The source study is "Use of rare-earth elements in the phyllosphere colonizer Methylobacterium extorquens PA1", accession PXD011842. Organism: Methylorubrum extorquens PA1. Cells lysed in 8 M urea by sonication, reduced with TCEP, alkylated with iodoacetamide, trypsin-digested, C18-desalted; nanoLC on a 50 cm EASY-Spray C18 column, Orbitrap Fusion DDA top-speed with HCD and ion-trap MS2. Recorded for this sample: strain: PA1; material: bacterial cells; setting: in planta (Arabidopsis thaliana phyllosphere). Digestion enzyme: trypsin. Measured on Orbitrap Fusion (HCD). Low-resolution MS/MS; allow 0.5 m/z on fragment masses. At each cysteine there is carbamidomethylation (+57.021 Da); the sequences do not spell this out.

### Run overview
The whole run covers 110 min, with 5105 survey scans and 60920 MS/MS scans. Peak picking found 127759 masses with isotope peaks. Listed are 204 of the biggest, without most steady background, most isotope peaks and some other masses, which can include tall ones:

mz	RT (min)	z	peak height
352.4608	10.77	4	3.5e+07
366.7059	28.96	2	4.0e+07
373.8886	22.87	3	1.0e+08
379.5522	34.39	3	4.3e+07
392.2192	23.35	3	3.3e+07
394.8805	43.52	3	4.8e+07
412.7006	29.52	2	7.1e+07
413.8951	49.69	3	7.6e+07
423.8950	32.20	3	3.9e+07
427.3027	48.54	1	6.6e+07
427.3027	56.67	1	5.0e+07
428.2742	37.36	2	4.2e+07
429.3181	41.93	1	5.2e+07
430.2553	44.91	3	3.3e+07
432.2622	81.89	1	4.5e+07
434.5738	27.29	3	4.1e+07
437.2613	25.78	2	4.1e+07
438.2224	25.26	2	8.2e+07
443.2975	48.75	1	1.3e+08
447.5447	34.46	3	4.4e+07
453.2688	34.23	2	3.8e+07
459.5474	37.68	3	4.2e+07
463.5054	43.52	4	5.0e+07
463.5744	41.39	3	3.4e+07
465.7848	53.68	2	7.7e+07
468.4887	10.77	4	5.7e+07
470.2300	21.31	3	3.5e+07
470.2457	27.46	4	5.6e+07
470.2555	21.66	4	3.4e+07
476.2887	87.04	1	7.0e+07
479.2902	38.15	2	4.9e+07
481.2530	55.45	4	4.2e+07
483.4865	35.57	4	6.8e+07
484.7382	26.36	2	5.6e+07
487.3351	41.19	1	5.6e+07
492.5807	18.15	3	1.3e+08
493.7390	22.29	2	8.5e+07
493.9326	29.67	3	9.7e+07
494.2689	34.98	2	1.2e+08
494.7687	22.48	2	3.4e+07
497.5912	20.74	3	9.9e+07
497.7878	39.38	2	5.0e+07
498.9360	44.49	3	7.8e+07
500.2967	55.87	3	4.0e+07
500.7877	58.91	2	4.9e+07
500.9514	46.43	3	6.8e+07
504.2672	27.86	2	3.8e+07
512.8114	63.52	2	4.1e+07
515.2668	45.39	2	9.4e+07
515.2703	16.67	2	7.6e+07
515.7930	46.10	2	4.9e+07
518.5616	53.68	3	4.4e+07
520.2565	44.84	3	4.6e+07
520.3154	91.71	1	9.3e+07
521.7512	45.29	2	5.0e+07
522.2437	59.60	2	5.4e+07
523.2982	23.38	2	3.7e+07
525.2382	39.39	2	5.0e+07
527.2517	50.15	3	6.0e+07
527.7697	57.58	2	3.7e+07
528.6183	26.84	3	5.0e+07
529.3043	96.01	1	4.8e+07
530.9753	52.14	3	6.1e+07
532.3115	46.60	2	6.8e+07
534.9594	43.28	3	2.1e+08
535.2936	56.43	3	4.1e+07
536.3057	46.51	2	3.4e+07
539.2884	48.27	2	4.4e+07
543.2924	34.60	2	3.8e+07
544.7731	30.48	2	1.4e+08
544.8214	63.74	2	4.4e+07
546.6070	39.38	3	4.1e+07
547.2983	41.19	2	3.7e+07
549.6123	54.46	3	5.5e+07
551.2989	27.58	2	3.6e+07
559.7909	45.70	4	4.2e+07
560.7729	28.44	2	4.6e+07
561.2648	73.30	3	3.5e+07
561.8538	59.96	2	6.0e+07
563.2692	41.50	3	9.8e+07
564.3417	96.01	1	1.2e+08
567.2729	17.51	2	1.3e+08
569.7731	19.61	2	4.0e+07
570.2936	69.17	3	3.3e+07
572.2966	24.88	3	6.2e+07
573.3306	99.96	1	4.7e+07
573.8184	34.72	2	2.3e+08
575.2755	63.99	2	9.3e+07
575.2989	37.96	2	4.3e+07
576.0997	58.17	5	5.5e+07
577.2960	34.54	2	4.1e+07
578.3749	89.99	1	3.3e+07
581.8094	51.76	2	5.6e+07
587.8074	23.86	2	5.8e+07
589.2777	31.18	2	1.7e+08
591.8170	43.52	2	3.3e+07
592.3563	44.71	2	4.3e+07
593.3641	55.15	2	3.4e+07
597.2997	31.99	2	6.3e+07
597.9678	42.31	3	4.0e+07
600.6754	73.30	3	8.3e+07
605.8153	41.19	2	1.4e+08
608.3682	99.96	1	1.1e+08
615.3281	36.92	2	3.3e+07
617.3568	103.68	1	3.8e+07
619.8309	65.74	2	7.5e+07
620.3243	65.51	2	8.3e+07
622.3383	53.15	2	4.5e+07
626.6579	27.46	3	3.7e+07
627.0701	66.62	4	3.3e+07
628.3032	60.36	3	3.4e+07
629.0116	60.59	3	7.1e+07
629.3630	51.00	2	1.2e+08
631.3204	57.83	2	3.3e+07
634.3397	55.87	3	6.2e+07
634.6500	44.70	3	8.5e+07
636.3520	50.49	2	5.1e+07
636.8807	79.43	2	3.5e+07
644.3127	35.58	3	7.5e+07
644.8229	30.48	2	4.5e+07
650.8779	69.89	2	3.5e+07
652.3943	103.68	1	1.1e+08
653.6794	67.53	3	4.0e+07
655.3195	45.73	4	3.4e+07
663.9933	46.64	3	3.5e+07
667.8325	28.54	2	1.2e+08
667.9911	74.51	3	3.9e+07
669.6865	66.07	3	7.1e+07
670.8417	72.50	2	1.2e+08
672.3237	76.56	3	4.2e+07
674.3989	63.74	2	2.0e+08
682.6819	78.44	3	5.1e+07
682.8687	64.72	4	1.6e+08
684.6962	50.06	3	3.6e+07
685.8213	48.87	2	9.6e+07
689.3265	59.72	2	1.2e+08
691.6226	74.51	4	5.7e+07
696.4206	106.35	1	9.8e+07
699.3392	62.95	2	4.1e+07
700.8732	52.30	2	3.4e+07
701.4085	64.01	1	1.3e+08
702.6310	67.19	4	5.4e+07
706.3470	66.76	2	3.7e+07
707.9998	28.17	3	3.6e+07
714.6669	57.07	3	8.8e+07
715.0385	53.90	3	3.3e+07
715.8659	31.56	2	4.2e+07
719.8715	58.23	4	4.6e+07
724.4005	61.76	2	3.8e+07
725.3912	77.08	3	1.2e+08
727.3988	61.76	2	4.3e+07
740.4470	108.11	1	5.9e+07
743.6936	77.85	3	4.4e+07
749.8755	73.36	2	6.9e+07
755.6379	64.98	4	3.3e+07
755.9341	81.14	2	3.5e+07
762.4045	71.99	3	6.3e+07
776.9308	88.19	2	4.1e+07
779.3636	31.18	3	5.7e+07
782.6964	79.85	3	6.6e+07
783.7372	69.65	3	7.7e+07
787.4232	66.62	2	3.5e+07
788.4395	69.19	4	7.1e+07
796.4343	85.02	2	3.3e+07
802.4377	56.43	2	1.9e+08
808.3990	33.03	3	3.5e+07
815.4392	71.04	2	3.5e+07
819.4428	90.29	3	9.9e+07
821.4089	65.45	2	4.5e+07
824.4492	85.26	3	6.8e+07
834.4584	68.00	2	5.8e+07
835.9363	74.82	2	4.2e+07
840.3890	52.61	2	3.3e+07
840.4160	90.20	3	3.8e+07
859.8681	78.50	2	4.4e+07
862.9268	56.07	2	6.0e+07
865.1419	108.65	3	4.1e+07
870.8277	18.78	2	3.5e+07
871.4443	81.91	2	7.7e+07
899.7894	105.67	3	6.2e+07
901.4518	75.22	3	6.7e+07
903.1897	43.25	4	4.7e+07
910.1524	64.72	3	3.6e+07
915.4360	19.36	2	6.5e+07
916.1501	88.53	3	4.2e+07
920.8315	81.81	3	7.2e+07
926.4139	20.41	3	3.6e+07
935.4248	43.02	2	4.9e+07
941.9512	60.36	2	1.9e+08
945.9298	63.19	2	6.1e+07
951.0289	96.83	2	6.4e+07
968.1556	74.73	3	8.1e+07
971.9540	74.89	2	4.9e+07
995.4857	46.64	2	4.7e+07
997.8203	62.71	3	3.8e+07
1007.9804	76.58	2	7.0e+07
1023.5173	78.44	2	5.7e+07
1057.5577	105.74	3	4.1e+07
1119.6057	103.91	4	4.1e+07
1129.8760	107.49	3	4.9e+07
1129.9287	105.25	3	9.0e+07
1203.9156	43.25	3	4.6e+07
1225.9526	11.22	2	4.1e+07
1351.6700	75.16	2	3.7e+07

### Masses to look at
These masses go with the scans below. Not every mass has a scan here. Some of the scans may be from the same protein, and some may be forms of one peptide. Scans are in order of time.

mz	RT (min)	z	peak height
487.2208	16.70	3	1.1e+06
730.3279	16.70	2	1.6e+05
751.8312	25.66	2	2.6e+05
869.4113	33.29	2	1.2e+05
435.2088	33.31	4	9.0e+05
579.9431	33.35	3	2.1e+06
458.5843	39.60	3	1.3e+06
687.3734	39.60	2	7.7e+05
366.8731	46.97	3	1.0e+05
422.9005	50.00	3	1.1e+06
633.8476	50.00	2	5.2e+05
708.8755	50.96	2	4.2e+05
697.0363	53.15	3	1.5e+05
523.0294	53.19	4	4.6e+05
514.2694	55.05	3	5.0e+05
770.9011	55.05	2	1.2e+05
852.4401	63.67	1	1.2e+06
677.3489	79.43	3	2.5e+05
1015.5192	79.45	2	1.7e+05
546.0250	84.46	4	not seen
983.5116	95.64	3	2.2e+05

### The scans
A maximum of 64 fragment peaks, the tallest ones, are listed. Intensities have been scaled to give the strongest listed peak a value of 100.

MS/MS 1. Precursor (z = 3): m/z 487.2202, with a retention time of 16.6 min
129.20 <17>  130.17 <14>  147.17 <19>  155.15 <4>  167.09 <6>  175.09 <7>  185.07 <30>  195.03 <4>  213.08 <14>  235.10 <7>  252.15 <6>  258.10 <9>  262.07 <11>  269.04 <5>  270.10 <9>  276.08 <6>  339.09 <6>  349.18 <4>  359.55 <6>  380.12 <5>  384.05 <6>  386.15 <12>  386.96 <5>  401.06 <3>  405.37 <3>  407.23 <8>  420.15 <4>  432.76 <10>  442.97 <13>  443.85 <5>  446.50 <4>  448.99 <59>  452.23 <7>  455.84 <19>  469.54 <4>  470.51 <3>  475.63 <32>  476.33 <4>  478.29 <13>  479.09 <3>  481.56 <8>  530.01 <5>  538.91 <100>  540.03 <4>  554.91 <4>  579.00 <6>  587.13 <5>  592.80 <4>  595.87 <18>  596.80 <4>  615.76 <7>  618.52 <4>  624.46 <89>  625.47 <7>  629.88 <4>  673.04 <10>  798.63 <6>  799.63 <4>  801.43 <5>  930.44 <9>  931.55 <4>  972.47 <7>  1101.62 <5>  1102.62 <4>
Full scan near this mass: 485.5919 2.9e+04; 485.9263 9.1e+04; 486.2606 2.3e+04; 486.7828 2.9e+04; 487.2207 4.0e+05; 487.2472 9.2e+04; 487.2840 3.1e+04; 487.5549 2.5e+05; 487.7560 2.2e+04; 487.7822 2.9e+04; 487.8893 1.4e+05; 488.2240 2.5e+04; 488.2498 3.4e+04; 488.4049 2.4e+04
Marked peaks: y1 +K at 147.17, y3 +ME at 407.23, y4 +A at 478.29, y9(2+) at 538.91, y10(2+) +N at 595.87, y11(2+) +G at 624.46, y12(2+) +P at 673.04, y12(3+) at 448.99, b2 +DP at 213.08, b3 +G at 270.10, b11(2+) at 592.80, y1-18 at 129.20, y2-18 at 258.10, b3-18 at 252.15, a2 at 185.07
Matches:
  DPGNPDRETAMEK, 99%
From: Uncharacterized protein (BK022_00405, A0A1S1PAR9, Methylorubrum extorquens)

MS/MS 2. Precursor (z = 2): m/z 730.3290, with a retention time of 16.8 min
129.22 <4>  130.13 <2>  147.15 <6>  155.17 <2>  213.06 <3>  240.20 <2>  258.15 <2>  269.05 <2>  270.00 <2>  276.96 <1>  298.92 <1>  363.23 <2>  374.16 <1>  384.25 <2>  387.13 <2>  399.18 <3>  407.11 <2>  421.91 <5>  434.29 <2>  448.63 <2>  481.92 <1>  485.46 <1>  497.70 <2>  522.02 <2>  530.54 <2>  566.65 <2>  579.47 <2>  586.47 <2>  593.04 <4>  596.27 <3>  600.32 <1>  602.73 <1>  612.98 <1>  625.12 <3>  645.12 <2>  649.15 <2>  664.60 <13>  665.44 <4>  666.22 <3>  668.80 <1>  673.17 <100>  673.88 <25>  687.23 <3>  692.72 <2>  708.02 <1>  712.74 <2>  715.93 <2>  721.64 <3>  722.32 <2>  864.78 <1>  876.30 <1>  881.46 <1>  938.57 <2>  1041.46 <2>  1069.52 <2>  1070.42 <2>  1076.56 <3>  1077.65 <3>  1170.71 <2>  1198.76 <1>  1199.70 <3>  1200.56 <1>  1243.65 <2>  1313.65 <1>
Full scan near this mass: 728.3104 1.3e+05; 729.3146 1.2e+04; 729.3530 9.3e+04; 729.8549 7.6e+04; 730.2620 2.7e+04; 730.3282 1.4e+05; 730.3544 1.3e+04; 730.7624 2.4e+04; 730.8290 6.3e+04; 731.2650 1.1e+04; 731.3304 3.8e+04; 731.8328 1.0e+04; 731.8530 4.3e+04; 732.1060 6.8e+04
Same neutral mass as scan 1, in a different charge state and at about the same time. Recurring here: scan 1's b2, y1 and y12(2+).
Marked peaks: y1 +K at 147.15, y9 at 1076.56, y12(2+) +PGN at 673.17, b2 +DP at 213.06, b4 +GN at 384.25, b6 +PD at 596.27, b8 +RE at 881.46, y1-18 at 129.22, y2-18 at 258.15
Matches:
  DPGNPDRETAMEK, 99%
From: Uncharacterized protein (BK022_00405, A0A1S1PAR9, Methylorubrum extorquens)

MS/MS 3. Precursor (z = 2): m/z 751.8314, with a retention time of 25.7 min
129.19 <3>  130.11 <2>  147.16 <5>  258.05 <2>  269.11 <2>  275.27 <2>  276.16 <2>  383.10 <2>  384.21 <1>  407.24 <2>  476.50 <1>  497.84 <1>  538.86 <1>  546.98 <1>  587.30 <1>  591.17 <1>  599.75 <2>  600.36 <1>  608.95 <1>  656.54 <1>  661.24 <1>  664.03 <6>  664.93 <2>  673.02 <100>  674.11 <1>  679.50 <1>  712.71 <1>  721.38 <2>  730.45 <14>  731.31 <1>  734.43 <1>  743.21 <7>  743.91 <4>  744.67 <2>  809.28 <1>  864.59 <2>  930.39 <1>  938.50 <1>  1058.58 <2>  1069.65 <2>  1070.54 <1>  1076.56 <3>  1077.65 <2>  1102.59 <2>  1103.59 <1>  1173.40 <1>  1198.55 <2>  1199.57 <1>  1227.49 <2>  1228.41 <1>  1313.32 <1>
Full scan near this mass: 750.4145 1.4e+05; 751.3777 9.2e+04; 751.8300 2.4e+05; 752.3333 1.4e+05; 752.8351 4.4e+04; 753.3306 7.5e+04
Against scan 2, this peptide measures about 43.00 Da heavier. Shared peaks include scan 2's y1, y9 and y12(2+).
Marked peaks: y1 +K at 147.16, y3 +ME at 407.24, y7 at 864.59, y9 +PD at 1076.56, y12(2+) +PGN at 673.02, y1-18 at 129.19, y12-18(2+) at 664.03, y9 13C at 1077.65
Matches:
  [+43.0058]-DPGNPDRETAMEK, 90%
From: Uncharacterized protein (BK022_00405, A0A1S1PAR9, Methylorubrum extorquens)

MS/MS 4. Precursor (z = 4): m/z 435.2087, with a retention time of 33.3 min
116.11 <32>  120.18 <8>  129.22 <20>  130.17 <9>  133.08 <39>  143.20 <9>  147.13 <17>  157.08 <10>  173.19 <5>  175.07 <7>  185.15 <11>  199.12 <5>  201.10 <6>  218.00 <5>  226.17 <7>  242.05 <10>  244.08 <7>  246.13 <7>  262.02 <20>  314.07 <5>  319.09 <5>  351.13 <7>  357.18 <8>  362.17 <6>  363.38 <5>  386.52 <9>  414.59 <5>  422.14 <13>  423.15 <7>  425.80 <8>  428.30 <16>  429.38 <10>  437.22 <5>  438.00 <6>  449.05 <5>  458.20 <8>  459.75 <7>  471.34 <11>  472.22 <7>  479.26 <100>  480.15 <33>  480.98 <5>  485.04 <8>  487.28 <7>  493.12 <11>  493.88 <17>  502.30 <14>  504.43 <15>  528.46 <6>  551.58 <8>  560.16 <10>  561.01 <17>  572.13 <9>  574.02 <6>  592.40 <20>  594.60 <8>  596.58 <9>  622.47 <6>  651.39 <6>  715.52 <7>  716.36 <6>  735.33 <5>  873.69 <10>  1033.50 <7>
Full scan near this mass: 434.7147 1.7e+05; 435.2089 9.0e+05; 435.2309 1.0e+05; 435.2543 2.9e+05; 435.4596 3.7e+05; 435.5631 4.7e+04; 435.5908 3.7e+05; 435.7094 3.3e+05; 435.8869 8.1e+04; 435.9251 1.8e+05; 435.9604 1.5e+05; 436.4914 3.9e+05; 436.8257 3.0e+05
Marked peaks: y1 +K at 147.13, y2 +D at 262.02, y3 +C at 422.14, y4 +G at 479.26, y5 +I at 592.40, b4 at 487.28, b6 +ID at 715.52, b8 +TG at 873.69, b8(2+) at 437.22, b9(2+) +I at 493.88, b10(2+) +C at 574.02, y1-18 at 129.22, y6-17 at 735.33, y10-18(2+) at 561.01, b2-18 at 226.17, b8-18(2+) at 428.30, b9-18(2+) at 485.04, b13(3+) or y13-18(3+) at 493.12, y4 13C at 480.15
Matches:
  KDDKIDTGICIGCDK, 99%
From: Uncharacterized protein (BK022_00405, A0A1S1PAR9, Methylorubrum extorquens)

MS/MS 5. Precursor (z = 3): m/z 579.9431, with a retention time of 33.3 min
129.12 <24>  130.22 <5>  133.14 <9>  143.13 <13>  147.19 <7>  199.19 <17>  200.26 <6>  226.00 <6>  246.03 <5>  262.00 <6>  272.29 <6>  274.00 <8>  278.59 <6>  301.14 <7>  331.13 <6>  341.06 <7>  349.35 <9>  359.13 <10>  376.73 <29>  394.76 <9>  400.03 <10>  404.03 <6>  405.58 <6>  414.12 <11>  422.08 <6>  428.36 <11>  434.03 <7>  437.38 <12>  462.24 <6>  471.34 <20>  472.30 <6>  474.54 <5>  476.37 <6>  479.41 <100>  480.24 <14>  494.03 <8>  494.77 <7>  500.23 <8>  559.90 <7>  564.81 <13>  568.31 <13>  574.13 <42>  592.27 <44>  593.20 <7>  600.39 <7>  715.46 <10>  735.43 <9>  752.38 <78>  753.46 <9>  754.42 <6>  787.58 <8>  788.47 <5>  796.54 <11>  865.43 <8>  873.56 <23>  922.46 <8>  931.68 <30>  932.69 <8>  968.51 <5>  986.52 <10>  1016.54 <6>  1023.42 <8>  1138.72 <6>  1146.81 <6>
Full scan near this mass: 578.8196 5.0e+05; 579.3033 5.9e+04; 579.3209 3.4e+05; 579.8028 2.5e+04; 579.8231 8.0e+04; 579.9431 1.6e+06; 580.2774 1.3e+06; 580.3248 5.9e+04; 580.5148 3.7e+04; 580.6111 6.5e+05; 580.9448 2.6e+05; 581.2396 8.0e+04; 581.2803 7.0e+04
Same neutral mass as scan 4, in a different charge state and at about the same time. Recurring here: scan 4's b6, b8, b8(2+), b9(2+), y1, y3, y4 and y5.
Marked peaks: y1 +K at 147.19, y3 +CD at 422.08, y4 +G at 479.41, y5 +I at 592.27, y6 +C at 752.38, y6(2+) at 376.73, y7 +I at 865.43, y8 +G at 922.46, y9 +T at 1023.42, y10 +D at 1138.72, b3 +KDD at 359.13, b5 +KI at 600.39, b6 +D at 715.46, b8 +TG at 873.56, b8(2+) at 437.38, b9 +I at 986.52, b9(2+) at 494.03, b10 +C at 1146.81, y1-18 at 129.12, y6-17 at 735.43, b7-18(2+) at 400.03, b8-18(2+) at 428.36, b9-18 at 968.51, b10-18(2+) at 564.81, b14(2+) or y14-18(2+) at 796.54, y4 13C at 480.24, y5 13C at 593.20, y6 13C at 753.46
Matches:
  KDDKIDTGICIGCDK, 99%
From: Uncharacterized protein (BK022_00405, A0A1S1PAR9, Methylorubrum extorquens)

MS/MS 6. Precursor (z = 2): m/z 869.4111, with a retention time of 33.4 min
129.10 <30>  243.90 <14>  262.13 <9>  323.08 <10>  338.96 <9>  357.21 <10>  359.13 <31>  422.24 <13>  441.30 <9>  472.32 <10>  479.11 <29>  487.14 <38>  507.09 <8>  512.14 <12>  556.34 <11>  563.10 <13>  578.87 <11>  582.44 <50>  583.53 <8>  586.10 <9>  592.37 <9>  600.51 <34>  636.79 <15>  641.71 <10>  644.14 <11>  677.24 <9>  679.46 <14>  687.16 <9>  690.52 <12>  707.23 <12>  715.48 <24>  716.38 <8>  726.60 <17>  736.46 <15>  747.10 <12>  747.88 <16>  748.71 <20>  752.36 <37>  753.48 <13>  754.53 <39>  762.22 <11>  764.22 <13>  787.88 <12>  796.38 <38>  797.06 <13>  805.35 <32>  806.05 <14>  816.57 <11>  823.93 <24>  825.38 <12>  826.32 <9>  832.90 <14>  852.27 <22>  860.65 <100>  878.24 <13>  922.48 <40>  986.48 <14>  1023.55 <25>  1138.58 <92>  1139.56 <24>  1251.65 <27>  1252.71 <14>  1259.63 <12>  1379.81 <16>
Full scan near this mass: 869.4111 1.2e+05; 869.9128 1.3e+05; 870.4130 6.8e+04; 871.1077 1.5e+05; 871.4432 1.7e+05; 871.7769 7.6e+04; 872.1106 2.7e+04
The same neutral mass as scan 5, in a different charge state and at about the same time. The peaks in common include that scan's b6, b9, y3, y5, y6, y8, y9 and y10.
Marked peaks: y2 +DK at 262.13, y3 +C at 422.24, y5 +IG at 592.37, y6 +C at 752.36, y8 +GI at 922.48, y9 +T at 1023.55, y10 +D at 1138.58, y11 +I at 1251.65, y12 +K at 1379.81, y12(2+) at 690.52, y13(2+) +D at 747.88, y14(2+) +D at 805.35, b3 +KDD at 359.13, b4 +K at 487.14, b5 +I at 600.51, b6 +D at 715.48, b7 +T at 816.57, b9 +GI at 986.48, b11 +CI at 1259.63, y1-18 at 129.10, b5-18 at 582.44, b14(2+) or y14-18(2+) at 796.38, precursor-18(2+) at 860.65, b5-18 13C at 583.53, b6 13C at 716.38, y6 13C at 753.48, y10 13C at 1139.56, y11 13C at 1252.71
Matches:
  KDDKIDTGICIGCDK, 99%
From: Uncharacterized protein (BK022_00405, A0A1S1PAR9, Methylorubrum extorquens)

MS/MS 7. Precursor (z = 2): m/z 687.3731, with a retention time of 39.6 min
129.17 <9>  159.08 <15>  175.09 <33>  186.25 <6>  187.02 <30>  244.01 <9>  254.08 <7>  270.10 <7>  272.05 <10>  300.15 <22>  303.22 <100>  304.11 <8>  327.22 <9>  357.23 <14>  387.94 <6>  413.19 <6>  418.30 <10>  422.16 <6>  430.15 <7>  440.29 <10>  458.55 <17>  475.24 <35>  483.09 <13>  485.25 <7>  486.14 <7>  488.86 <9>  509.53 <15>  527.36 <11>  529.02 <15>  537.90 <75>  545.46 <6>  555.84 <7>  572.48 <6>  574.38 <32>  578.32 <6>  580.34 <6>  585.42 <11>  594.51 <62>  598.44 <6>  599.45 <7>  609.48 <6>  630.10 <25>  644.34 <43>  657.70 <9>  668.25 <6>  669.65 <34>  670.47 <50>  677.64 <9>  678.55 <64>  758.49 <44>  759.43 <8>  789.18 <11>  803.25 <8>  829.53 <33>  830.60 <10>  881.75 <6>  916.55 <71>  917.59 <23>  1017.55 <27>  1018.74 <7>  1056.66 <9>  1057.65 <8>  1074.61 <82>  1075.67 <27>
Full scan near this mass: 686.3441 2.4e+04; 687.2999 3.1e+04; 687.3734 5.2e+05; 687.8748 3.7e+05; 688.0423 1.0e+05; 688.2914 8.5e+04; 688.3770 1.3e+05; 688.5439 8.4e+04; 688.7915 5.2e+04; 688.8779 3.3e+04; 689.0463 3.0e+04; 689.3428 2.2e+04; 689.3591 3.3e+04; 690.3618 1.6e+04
Marked peaks: y1 +R at 175.09, y2 +K at 303.22, y3 +D at 418.30, y4 +G at 475.24, y5 +V at 574.38, y7 +AL at 758.49, y8 +A at 829.53, y9 +S at 916.55, y10 +T at 1017.55, y10(2+) at 509.53, y11 +G at 1074.61, y11(2+) at 537.90, y12(2+) +I at 594.51, y13(2+) +A at 630.10, b2 +DA at 187.02, b3 +I at 300.15, b4 +G at 357.23, b6 +TS at 545.46, y11-18 at 1056.66, y11-18(2+) at 529.02, y12-18(2+) at 585.42, b5-18 at 440.29, b6-18 at 527.36, b7-18 at 598.44, a2 at 159.08, a3 at 272.05, a5 at 430.15, precursor-18(2+) at 678.55, y7 13C at 759.43, y8 13C at 830.60, y9 13C at 917.59, y10 13C at 1018.74, y11 13C at 1075.67
Matches:
  DAIGTSAALVGDKR, 99%
From: Delta-aminolevulinic acid dehydratase (hemB, A0AAX3WFN2, Methylorubrum extorquens)

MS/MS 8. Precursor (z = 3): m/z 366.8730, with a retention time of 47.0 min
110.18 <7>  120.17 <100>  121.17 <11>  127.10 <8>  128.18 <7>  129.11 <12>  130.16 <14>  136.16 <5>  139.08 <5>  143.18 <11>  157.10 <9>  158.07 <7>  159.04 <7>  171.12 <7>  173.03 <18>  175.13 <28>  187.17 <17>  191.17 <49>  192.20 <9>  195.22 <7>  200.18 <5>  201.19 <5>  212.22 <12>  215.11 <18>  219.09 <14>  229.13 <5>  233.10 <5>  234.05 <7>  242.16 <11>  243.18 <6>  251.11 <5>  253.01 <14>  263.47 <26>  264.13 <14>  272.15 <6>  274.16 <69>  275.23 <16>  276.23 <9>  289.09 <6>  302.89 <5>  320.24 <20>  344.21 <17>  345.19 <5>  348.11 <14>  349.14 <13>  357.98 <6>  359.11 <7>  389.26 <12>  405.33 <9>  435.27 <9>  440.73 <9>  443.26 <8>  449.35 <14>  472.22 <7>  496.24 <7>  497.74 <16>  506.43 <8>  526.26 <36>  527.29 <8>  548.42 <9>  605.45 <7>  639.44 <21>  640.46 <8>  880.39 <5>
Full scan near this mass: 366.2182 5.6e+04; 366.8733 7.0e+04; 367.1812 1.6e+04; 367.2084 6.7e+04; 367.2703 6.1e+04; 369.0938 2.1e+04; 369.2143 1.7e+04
Marked peaks: y1 +R at 175.13, y2 +V at 274.16, y3 +D at 389.26, y3(2+) at 195.22, y4 +H at 526.26, y5 +L at 639.44, y5(2+) at 320.24, y7(2+) +GL at 405.33, y8 +A at 880.39, y8(2+) at 440.73, b2 +AF at 219.09, y1-18 at 157.10, b2-18 at 201.19, b3-18 at 272.15, a2 at 191.17, imm. F at 120.17, y4 13C at 527.29, y5 13C at 640.46
Matches:
  AFAGLLHDVR, 99%
From: D-cysteine desulfhydrase family protein (KEC54_13240, A0AAX3WP18, Methylorubrum extorquens)

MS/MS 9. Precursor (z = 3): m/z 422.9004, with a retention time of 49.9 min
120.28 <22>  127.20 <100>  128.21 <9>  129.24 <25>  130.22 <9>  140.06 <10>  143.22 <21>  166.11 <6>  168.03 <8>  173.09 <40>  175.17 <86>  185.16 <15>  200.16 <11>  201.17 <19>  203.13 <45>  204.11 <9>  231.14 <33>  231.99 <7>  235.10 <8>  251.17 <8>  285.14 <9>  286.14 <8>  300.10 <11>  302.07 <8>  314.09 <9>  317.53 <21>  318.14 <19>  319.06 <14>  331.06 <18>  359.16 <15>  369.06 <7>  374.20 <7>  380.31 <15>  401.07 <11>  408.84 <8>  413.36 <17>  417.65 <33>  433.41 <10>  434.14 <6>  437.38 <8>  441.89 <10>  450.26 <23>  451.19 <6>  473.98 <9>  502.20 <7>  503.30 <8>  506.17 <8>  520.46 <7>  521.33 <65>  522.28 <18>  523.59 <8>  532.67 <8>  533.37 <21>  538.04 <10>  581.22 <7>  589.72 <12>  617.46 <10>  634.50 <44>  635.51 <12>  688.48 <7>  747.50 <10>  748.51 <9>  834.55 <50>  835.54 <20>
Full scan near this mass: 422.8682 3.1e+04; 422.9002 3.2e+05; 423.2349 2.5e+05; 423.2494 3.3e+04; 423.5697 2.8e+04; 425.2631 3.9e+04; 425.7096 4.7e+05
Marked peaks: y1 +R at 175.17, y3 +FK at 450.26, y4 +A at 521.33, y5 +L at 634.50, y6 +L at 747.50, y7 +S at 834.55, b2 +AM at 203.13, y4-18 at 503.30, y7-18(2+) at 408.84, b2-18 at 185.16, b5-18 at 502.20, b10-18(2+) at 538.04, b6(2+) or y5(2+) at 317.53, y3 13C at 451.19, y4 13C at 522.28, y5 13C at 635.51, y7 13C at 835.54
Matches:
  AMTESLLAFKR, 99%
From: Delta-aminolevulinic acid dehydratase (hemB, A0AAX3WFN2, Methylorubrum extorquens)

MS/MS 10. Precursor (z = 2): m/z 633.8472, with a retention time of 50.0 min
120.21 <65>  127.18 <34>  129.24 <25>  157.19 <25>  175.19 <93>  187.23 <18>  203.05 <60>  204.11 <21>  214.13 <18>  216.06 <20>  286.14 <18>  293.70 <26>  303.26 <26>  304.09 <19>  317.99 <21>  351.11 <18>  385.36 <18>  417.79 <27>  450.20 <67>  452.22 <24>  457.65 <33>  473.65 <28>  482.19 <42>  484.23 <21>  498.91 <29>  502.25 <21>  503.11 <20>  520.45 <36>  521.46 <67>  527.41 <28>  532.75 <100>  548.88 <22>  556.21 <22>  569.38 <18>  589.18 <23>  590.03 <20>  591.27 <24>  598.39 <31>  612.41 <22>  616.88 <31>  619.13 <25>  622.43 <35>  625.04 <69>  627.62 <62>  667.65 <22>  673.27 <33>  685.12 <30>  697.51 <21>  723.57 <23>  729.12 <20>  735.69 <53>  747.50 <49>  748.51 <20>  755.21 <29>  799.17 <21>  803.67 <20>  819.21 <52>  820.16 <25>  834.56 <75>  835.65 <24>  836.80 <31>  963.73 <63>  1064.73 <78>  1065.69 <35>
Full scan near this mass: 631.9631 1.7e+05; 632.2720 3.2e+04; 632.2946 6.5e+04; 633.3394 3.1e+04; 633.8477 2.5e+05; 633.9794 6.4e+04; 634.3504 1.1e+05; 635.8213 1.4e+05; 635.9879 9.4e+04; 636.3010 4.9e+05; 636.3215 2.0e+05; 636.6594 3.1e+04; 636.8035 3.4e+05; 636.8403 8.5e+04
Same neutral mass as scan 9, in a different charge state and at about the same time. Recurring here: that scan's b2, y3, y4, y6 and y7.
Marked peaks: y2 +KR at 303.26, y3 +F at 450.20, y4 +A at 521.46, y5(2+) +L at 317.99, y6 +L at 747.50, y7 +S at 834.56, y7(2+) at 417.79, y8 +E at 963.73, y9 +T at 1064.73, y9(2+) at 532.75, y10(2+) +M at 598.39, b2 +AM at 203.05, b5 +TES at 520.45, y1-18 at 157.19, b3-18 at 286.14, b5-18 at 502.25, y1 or a2 at 175.19, precursor-18(2+) at 625.04, imm. F at 120.21, y6 13C at 748.51, y7 13C at 835.65, y9 13C at 1065.69
Matches:
  AMTESLLAFKR, 99%
From: Delta-aminolevulinic acid dehydratase (hemB, A0AAX3WFN2, Methylorubrum extorquens)

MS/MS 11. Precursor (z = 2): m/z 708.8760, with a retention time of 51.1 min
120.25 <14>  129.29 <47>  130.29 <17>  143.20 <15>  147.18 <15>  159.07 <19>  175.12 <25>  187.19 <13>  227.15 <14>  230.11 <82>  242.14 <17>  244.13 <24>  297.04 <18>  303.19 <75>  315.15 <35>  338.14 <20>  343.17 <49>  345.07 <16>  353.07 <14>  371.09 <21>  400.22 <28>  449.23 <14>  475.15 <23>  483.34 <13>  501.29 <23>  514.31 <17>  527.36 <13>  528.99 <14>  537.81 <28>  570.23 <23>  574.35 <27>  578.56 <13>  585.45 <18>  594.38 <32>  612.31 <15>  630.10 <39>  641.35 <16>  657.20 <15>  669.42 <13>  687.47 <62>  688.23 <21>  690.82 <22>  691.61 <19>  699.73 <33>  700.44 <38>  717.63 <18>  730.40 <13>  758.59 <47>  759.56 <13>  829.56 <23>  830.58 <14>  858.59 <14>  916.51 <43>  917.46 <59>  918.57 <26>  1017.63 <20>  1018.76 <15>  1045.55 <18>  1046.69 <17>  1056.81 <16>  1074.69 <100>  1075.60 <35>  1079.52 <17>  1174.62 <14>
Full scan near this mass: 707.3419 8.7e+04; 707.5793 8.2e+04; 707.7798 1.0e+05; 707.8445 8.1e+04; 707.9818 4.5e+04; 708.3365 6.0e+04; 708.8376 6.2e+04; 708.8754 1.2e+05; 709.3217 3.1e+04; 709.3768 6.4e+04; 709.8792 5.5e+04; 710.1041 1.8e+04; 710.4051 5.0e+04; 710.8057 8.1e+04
Compared with scan 7, the neutral mass is about 43.01 Da heavier. The peaks in common include scan 7's y7, y8, y9, y10, y11, y11(2+), y12(2+) and y13(2+). Shifted by that mass: that scan's b2 to 230.11, b3 to 343.17, b4 to 400.22.
Marked peaks: y1 +R at 175.12, y2 +K at 303.19, y4 +GD at 475.15, y5 +V at 574.35, y6 +L at 687.47, y7 +A at 758.59, y8 +A at 829.56, y9 +S at 916.51, y10 +T at 1017.63, y11 +G at 1074.69, y11(2+) at 537.81, y12(2+) +I at 594.38, y13(2+) +A at 630.10, b1 +[+43.0058]-D at 159.07, b2 +A at 230.11, b3 +I at 343.17, b4 +G at 400.22, b5 +T at 501.29, b8 +SAA at 730.40, y6-18 at 669.42, b5-18 at 483.34, b6-18 at 570.23, b7-18 at 641.35, a3 at 315.15, precursor-18(2+) at 699.73, y7 13C at 759.56, y8 13C at 830.58, y10 13C at 1018.76, y11 13C at 1075.60
Matches:
  [+43.0058]-DAIGTSAALVGDKR, 90%
From: Delta-aminolevulinic acid dehydratase (hemB, A0AAX3WFN2, Methylorubrum extorquens)

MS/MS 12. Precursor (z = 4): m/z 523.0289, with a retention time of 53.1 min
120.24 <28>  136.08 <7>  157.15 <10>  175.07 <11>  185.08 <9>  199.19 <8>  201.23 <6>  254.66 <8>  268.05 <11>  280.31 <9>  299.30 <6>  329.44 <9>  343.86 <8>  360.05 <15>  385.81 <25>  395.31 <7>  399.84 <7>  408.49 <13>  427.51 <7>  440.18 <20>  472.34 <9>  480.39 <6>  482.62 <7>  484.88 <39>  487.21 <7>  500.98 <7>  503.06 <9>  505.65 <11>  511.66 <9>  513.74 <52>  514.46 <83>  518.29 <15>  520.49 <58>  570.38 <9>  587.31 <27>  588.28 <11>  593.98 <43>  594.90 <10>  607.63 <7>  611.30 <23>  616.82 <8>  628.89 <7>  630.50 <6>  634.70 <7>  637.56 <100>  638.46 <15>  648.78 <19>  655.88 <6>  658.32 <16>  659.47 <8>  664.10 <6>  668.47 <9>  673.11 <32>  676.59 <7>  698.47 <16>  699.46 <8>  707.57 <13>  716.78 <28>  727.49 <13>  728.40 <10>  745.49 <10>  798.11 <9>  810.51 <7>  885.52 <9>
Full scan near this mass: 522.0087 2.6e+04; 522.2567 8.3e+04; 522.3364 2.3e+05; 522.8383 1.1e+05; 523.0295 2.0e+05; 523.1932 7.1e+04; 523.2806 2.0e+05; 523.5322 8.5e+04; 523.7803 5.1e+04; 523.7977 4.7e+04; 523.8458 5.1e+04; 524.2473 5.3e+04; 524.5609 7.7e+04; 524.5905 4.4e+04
Marked peaks: y1 +R at 175.07, y6 at 570.38, y9(2+) +LRE at 484.88, y10(2+) +A at 520.49, y11(2+) +F at 593.98, y12(2+) +S at 637.56, y13(2+) +A at 673.11, y14(2+) +S at 716.78, b4 at 440.18, b5 +F at 587.31, b6 +A at 658.32, b7 +S at 745.49, y1-18 at 157.15, imm. F at 120.24, b5 13C at 588.28, b6 13C at 659.47
Matches:
  ARPDFASASFALREPGAAVR, 99%
From: DUF2141 domain-containing protein (KEC54_18900, A0AAX3WCY5, Methylorubrum extorquens)

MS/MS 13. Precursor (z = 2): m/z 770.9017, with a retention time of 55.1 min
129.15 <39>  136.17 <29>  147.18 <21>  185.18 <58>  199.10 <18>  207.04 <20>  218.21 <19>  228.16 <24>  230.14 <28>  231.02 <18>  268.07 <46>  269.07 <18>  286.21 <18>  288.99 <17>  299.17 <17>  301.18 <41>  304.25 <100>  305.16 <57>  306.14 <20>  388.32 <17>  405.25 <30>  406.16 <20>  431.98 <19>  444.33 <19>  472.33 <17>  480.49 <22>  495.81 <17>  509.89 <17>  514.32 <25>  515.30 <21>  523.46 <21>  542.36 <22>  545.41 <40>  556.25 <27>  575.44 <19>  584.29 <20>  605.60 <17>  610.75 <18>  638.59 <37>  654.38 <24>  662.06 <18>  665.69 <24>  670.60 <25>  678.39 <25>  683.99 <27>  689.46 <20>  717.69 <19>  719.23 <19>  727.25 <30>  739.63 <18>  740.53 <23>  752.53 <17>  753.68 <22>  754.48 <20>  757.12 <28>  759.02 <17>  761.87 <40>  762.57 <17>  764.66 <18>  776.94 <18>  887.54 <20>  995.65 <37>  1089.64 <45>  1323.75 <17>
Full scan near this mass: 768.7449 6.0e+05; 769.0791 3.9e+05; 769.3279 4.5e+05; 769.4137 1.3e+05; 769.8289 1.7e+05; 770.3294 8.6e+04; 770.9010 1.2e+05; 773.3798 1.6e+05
Marked peaks: y1 +K at 147.18, y2 +A at 218.21, y5 +AYA at 523.46, y6 +M at 654.38, b2 +AG at 129.15, b8 at 887.54, b10 +MA at 1089.64, b10(2+) at 545.41, b12 +YA at 1323.75, precursor-18(2+) at 761.87, imm. Y at 136.17
Matches:
  AGFRDVQIMAYAAK, 99%
From: Delta-aminolevulinic acid dehydratase (hemB, A0AAX3WFN2, Methylorubrum extorquens)

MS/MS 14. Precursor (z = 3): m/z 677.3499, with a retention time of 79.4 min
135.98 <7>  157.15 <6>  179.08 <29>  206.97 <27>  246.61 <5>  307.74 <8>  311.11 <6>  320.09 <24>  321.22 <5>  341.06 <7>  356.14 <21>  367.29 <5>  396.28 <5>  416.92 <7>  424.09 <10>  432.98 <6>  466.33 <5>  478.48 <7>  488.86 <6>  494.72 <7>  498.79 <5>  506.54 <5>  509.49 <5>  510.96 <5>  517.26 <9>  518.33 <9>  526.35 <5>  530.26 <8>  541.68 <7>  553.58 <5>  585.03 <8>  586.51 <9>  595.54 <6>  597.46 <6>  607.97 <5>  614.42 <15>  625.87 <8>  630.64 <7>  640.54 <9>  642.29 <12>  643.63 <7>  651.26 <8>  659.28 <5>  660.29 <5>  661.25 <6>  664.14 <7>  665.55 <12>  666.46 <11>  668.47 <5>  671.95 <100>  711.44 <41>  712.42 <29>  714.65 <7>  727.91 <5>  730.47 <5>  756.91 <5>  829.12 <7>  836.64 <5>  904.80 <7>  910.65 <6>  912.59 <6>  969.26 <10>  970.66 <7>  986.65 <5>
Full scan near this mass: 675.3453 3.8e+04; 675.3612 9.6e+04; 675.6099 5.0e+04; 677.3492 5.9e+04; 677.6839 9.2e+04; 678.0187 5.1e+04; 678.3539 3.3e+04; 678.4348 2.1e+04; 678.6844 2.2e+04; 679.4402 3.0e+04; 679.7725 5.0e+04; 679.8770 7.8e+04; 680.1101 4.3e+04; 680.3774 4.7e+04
Marked peaks: y5 at 517.26, y6 +P at 614.42, y6(2+) at 307.74, y7 +P at 711.44, y7(2+) at 356.14, y10 +GSN at 969.26, b1 +[+43.0058]-Y at 206.97, b2 +L at 320.09, a1 at 179.08, imm. Y at 135.98
Matches:
  [+43.0058]-YLLSNTQVVGSNPPPGSTR, 40%
From: Hint domain-containing protein (KEC54_23580, A0AAX3WEF3, Methylorubrum extorquens), if the peptide is right

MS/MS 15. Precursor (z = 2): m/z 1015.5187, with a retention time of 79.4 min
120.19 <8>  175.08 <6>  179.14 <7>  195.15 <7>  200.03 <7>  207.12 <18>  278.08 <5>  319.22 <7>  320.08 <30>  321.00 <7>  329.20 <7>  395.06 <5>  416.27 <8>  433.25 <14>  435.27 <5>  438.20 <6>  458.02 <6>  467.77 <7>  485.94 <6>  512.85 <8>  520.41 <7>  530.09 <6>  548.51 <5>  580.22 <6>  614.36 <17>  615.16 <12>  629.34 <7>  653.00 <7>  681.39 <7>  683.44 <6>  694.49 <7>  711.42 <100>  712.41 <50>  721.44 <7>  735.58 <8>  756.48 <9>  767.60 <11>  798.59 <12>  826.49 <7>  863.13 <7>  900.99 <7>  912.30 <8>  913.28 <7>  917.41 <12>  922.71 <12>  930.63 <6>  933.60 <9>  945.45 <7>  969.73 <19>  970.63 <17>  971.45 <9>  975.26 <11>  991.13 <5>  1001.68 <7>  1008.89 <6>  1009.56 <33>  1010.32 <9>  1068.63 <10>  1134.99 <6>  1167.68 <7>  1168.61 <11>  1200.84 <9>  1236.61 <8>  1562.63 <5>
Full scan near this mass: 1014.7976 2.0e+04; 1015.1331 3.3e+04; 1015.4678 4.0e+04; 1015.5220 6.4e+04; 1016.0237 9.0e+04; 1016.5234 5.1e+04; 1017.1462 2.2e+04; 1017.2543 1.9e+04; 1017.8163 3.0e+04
Marked peaks: y1 +R at 175.08, y6 at 614.36, y7 +P at 711.42, y11 at 1068.63, y12 +V at 1167.68, b1 +[+43.0058]-Y at 207.12, b2 +L at 320.08, b3 +L at 433.25, b4 +S at 520.41, y7-17 at 694.49, b3-17 at 416.27, b8-17 at 945.45, a1 at 179.14, y7 13C at 712.41
Matches:
  [+43.0058]-YLLSNTQVVGSNPPPGSTR, 90%
From: Hint domain-containing protein (KEC54_23580, A0AAX3WEF3, Methylorubrum extorquens)

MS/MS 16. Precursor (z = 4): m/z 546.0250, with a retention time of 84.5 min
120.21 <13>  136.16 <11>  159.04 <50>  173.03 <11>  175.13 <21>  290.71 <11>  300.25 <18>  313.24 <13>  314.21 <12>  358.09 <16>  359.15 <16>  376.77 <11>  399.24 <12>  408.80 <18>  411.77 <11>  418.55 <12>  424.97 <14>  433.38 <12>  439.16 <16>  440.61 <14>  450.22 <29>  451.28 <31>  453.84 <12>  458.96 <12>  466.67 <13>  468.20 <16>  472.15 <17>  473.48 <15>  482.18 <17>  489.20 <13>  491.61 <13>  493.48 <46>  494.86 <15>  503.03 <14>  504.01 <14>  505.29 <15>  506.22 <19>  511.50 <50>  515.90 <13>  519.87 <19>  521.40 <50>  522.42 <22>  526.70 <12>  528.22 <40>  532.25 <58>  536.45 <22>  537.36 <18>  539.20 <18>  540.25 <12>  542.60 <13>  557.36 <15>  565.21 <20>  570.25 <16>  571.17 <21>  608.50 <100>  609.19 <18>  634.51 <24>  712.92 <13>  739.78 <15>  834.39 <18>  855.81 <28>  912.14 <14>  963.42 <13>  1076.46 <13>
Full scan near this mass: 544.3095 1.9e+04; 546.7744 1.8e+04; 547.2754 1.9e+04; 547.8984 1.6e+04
Compared with scan 10, the neutral mass is about 914.39 Da heavier. The peaks in common include scan 10's y3, y4, y7 and y8.
Marked peaks: y1 +R at 175.13, y3 +FK at 450.22, y4 +A at 521.40, y5 +L at 634.51, y7 +SL at 834.39, y8 +E at 963.42, y15(2+) at 855.81, y16(2+) +L at 912.14, y16(3+) at 608.50, b2 +N[+0.9840]G at 173.03, b4 +WL at 472.15, b9(2+) at 493.48, b5-17 at 570.25, imm. F at 120.21, imm. W at 159.04, y4 13C at 522.42
Matches:
  N[+0.9840]GWLDGDRAMTESLLAFKR, 98%
From: Delta-aminolevulinic acid dehydratase (hemB, A0AAX3WFN2, Methylorubrum extorquens)

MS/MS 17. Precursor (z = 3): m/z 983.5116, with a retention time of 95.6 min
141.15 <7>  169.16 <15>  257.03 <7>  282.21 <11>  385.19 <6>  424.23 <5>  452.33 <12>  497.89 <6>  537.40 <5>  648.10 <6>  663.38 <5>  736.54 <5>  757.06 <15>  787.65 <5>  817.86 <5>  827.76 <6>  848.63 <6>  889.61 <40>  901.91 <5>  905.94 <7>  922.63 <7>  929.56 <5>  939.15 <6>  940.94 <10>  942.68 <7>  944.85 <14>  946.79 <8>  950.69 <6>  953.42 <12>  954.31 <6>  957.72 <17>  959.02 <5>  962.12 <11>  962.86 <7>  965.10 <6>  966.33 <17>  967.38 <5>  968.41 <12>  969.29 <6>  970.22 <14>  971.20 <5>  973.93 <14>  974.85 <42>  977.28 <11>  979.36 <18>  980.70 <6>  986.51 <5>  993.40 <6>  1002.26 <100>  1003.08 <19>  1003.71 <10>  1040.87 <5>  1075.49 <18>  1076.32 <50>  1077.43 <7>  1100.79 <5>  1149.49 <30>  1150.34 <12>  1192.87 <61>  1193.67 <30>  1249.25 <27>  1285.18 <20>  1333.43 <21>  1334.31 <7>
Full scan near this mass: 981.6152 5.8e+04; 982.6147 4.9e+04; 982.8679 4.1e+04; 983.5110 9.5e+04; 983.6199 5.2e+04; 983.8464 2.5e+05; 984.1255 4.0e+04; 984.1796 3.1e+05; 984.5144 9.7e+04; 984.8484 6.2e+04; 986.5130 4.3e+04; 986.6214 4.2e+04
Marked peaks: y14(2+) at 757.06, y17(2+) +YTE at 953.42, y18(2+) +P at 1002.26, y19(2+) +F at 1075.49, y20(2+) +F at 1149.49, y21(2+) +S at 1192.87, y22(2+) +I at 1249.25, y24(2+) +PA at 1333.43, y24(3+) at 889.61, b5 at 452.33, b9 at 946.79, y3-17 at 385.19, a6 at 537.40
Matches:
  LGIPAISFFPYTEPSLRDPTGSEALNR, 90%
From: Delta-aminolevulinic acid dehydratase (hemB, A0AAX3WFN2, Methylorubrum extorquens)

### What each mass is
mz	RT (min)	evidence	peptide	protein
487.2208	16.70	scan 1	DPGNPDRETAMEK	Uncharacterized protein (A0A1S1PAR9)
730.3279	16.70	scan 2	DPGNPDRETAMEK	Uncharacterized protein (A0A1S1PAR9)
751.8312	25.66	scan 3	[+43.0058]-DPGNPDRETAMEK	Uncharacterized protein (A0A1S1PAR9)
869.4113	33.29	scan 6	KDDKIDTGICIGCDK	Uncharacterized protein (A0A1S1PAR9)
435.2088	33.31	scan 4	KDDKIDTGICIGCDK	Uncharacterized protein (A0A1S1PAR9)
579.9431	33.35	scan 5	KDDKIDTGICIGCDK	Uncharacterized protein (A0A1S1PAR9)
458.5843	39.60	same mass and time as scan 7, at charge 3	DAIGTSAALVGDKR	hemB
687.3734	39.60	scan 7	DAIGTSAALVGDKR	hemB
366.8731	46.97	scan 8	AFAGLLHDVR	D-cysteine desulfhydrase family protein (A0AAX3WP18)
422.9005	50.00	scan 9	AMTESLLAFKR	hemB
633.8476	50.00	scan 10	AMTESLLAFKR	hemB
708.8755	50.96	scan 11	[+43.0058]-DAIGTSAALVGDKR	hemB
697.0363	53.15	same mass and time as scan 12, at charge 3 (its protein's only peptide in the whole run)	ARPDFASASFALREPGAAVR	DUF2141 domain-containing protein (A0AAX3WCY5) (rests on one peptide)
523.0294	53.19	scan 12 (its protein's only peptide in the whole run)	ARPDFASASFALREPGAAVR	DUF2141 domain-containing protein (A0AAX3WCY5) (rests on one peptide)
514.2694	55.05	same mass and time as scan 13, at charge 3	AGFRDVQIMAYAAK	hemB
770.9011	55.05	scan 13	AGFRDVQIMAYAAK	hemB
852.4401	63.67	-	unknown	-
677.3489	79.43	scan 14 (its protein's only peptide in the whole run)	[+43.0058]-YLLSNTQVVGSNPPPGSTR (only a guess)	Hint domain-containing protein (A0AAX3WEF3), if the peptide is right (rests on one peptide)
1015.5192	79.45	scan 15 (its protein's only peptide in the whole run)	[+43.0058]-YLLSNTQVVGSNPPPGSTR	Hint domain-containing protein (A0AAX3WEF3) (rests on one peptide)
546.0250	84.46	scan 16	N[+0.9840]GWLDGDRAMTESLLAFKR	hemB
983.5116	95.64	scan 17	LGIPAISFFPYTEPSLRDPTGSEALNR	hemB

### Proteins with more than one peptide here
- Scans 1, 2, 3, 4, 5 and 6: 2 peptides of Uncharacterized protein (BK022_00405, A0A1S1PAR9, Methylorubrum extorquens). These scans cover residues 60-87 of its 87 residues.
- Scans 7, 9, 10, 11, 13, 16 and 17: 5 peptides of Delta-aminolevulinic acid dehydratase (hemB, A0AAX3WFN2, Methylorubrum extorquens). These scans cover residues 93-119, 206-219, 230-243 and 311-329 of its 351 residues.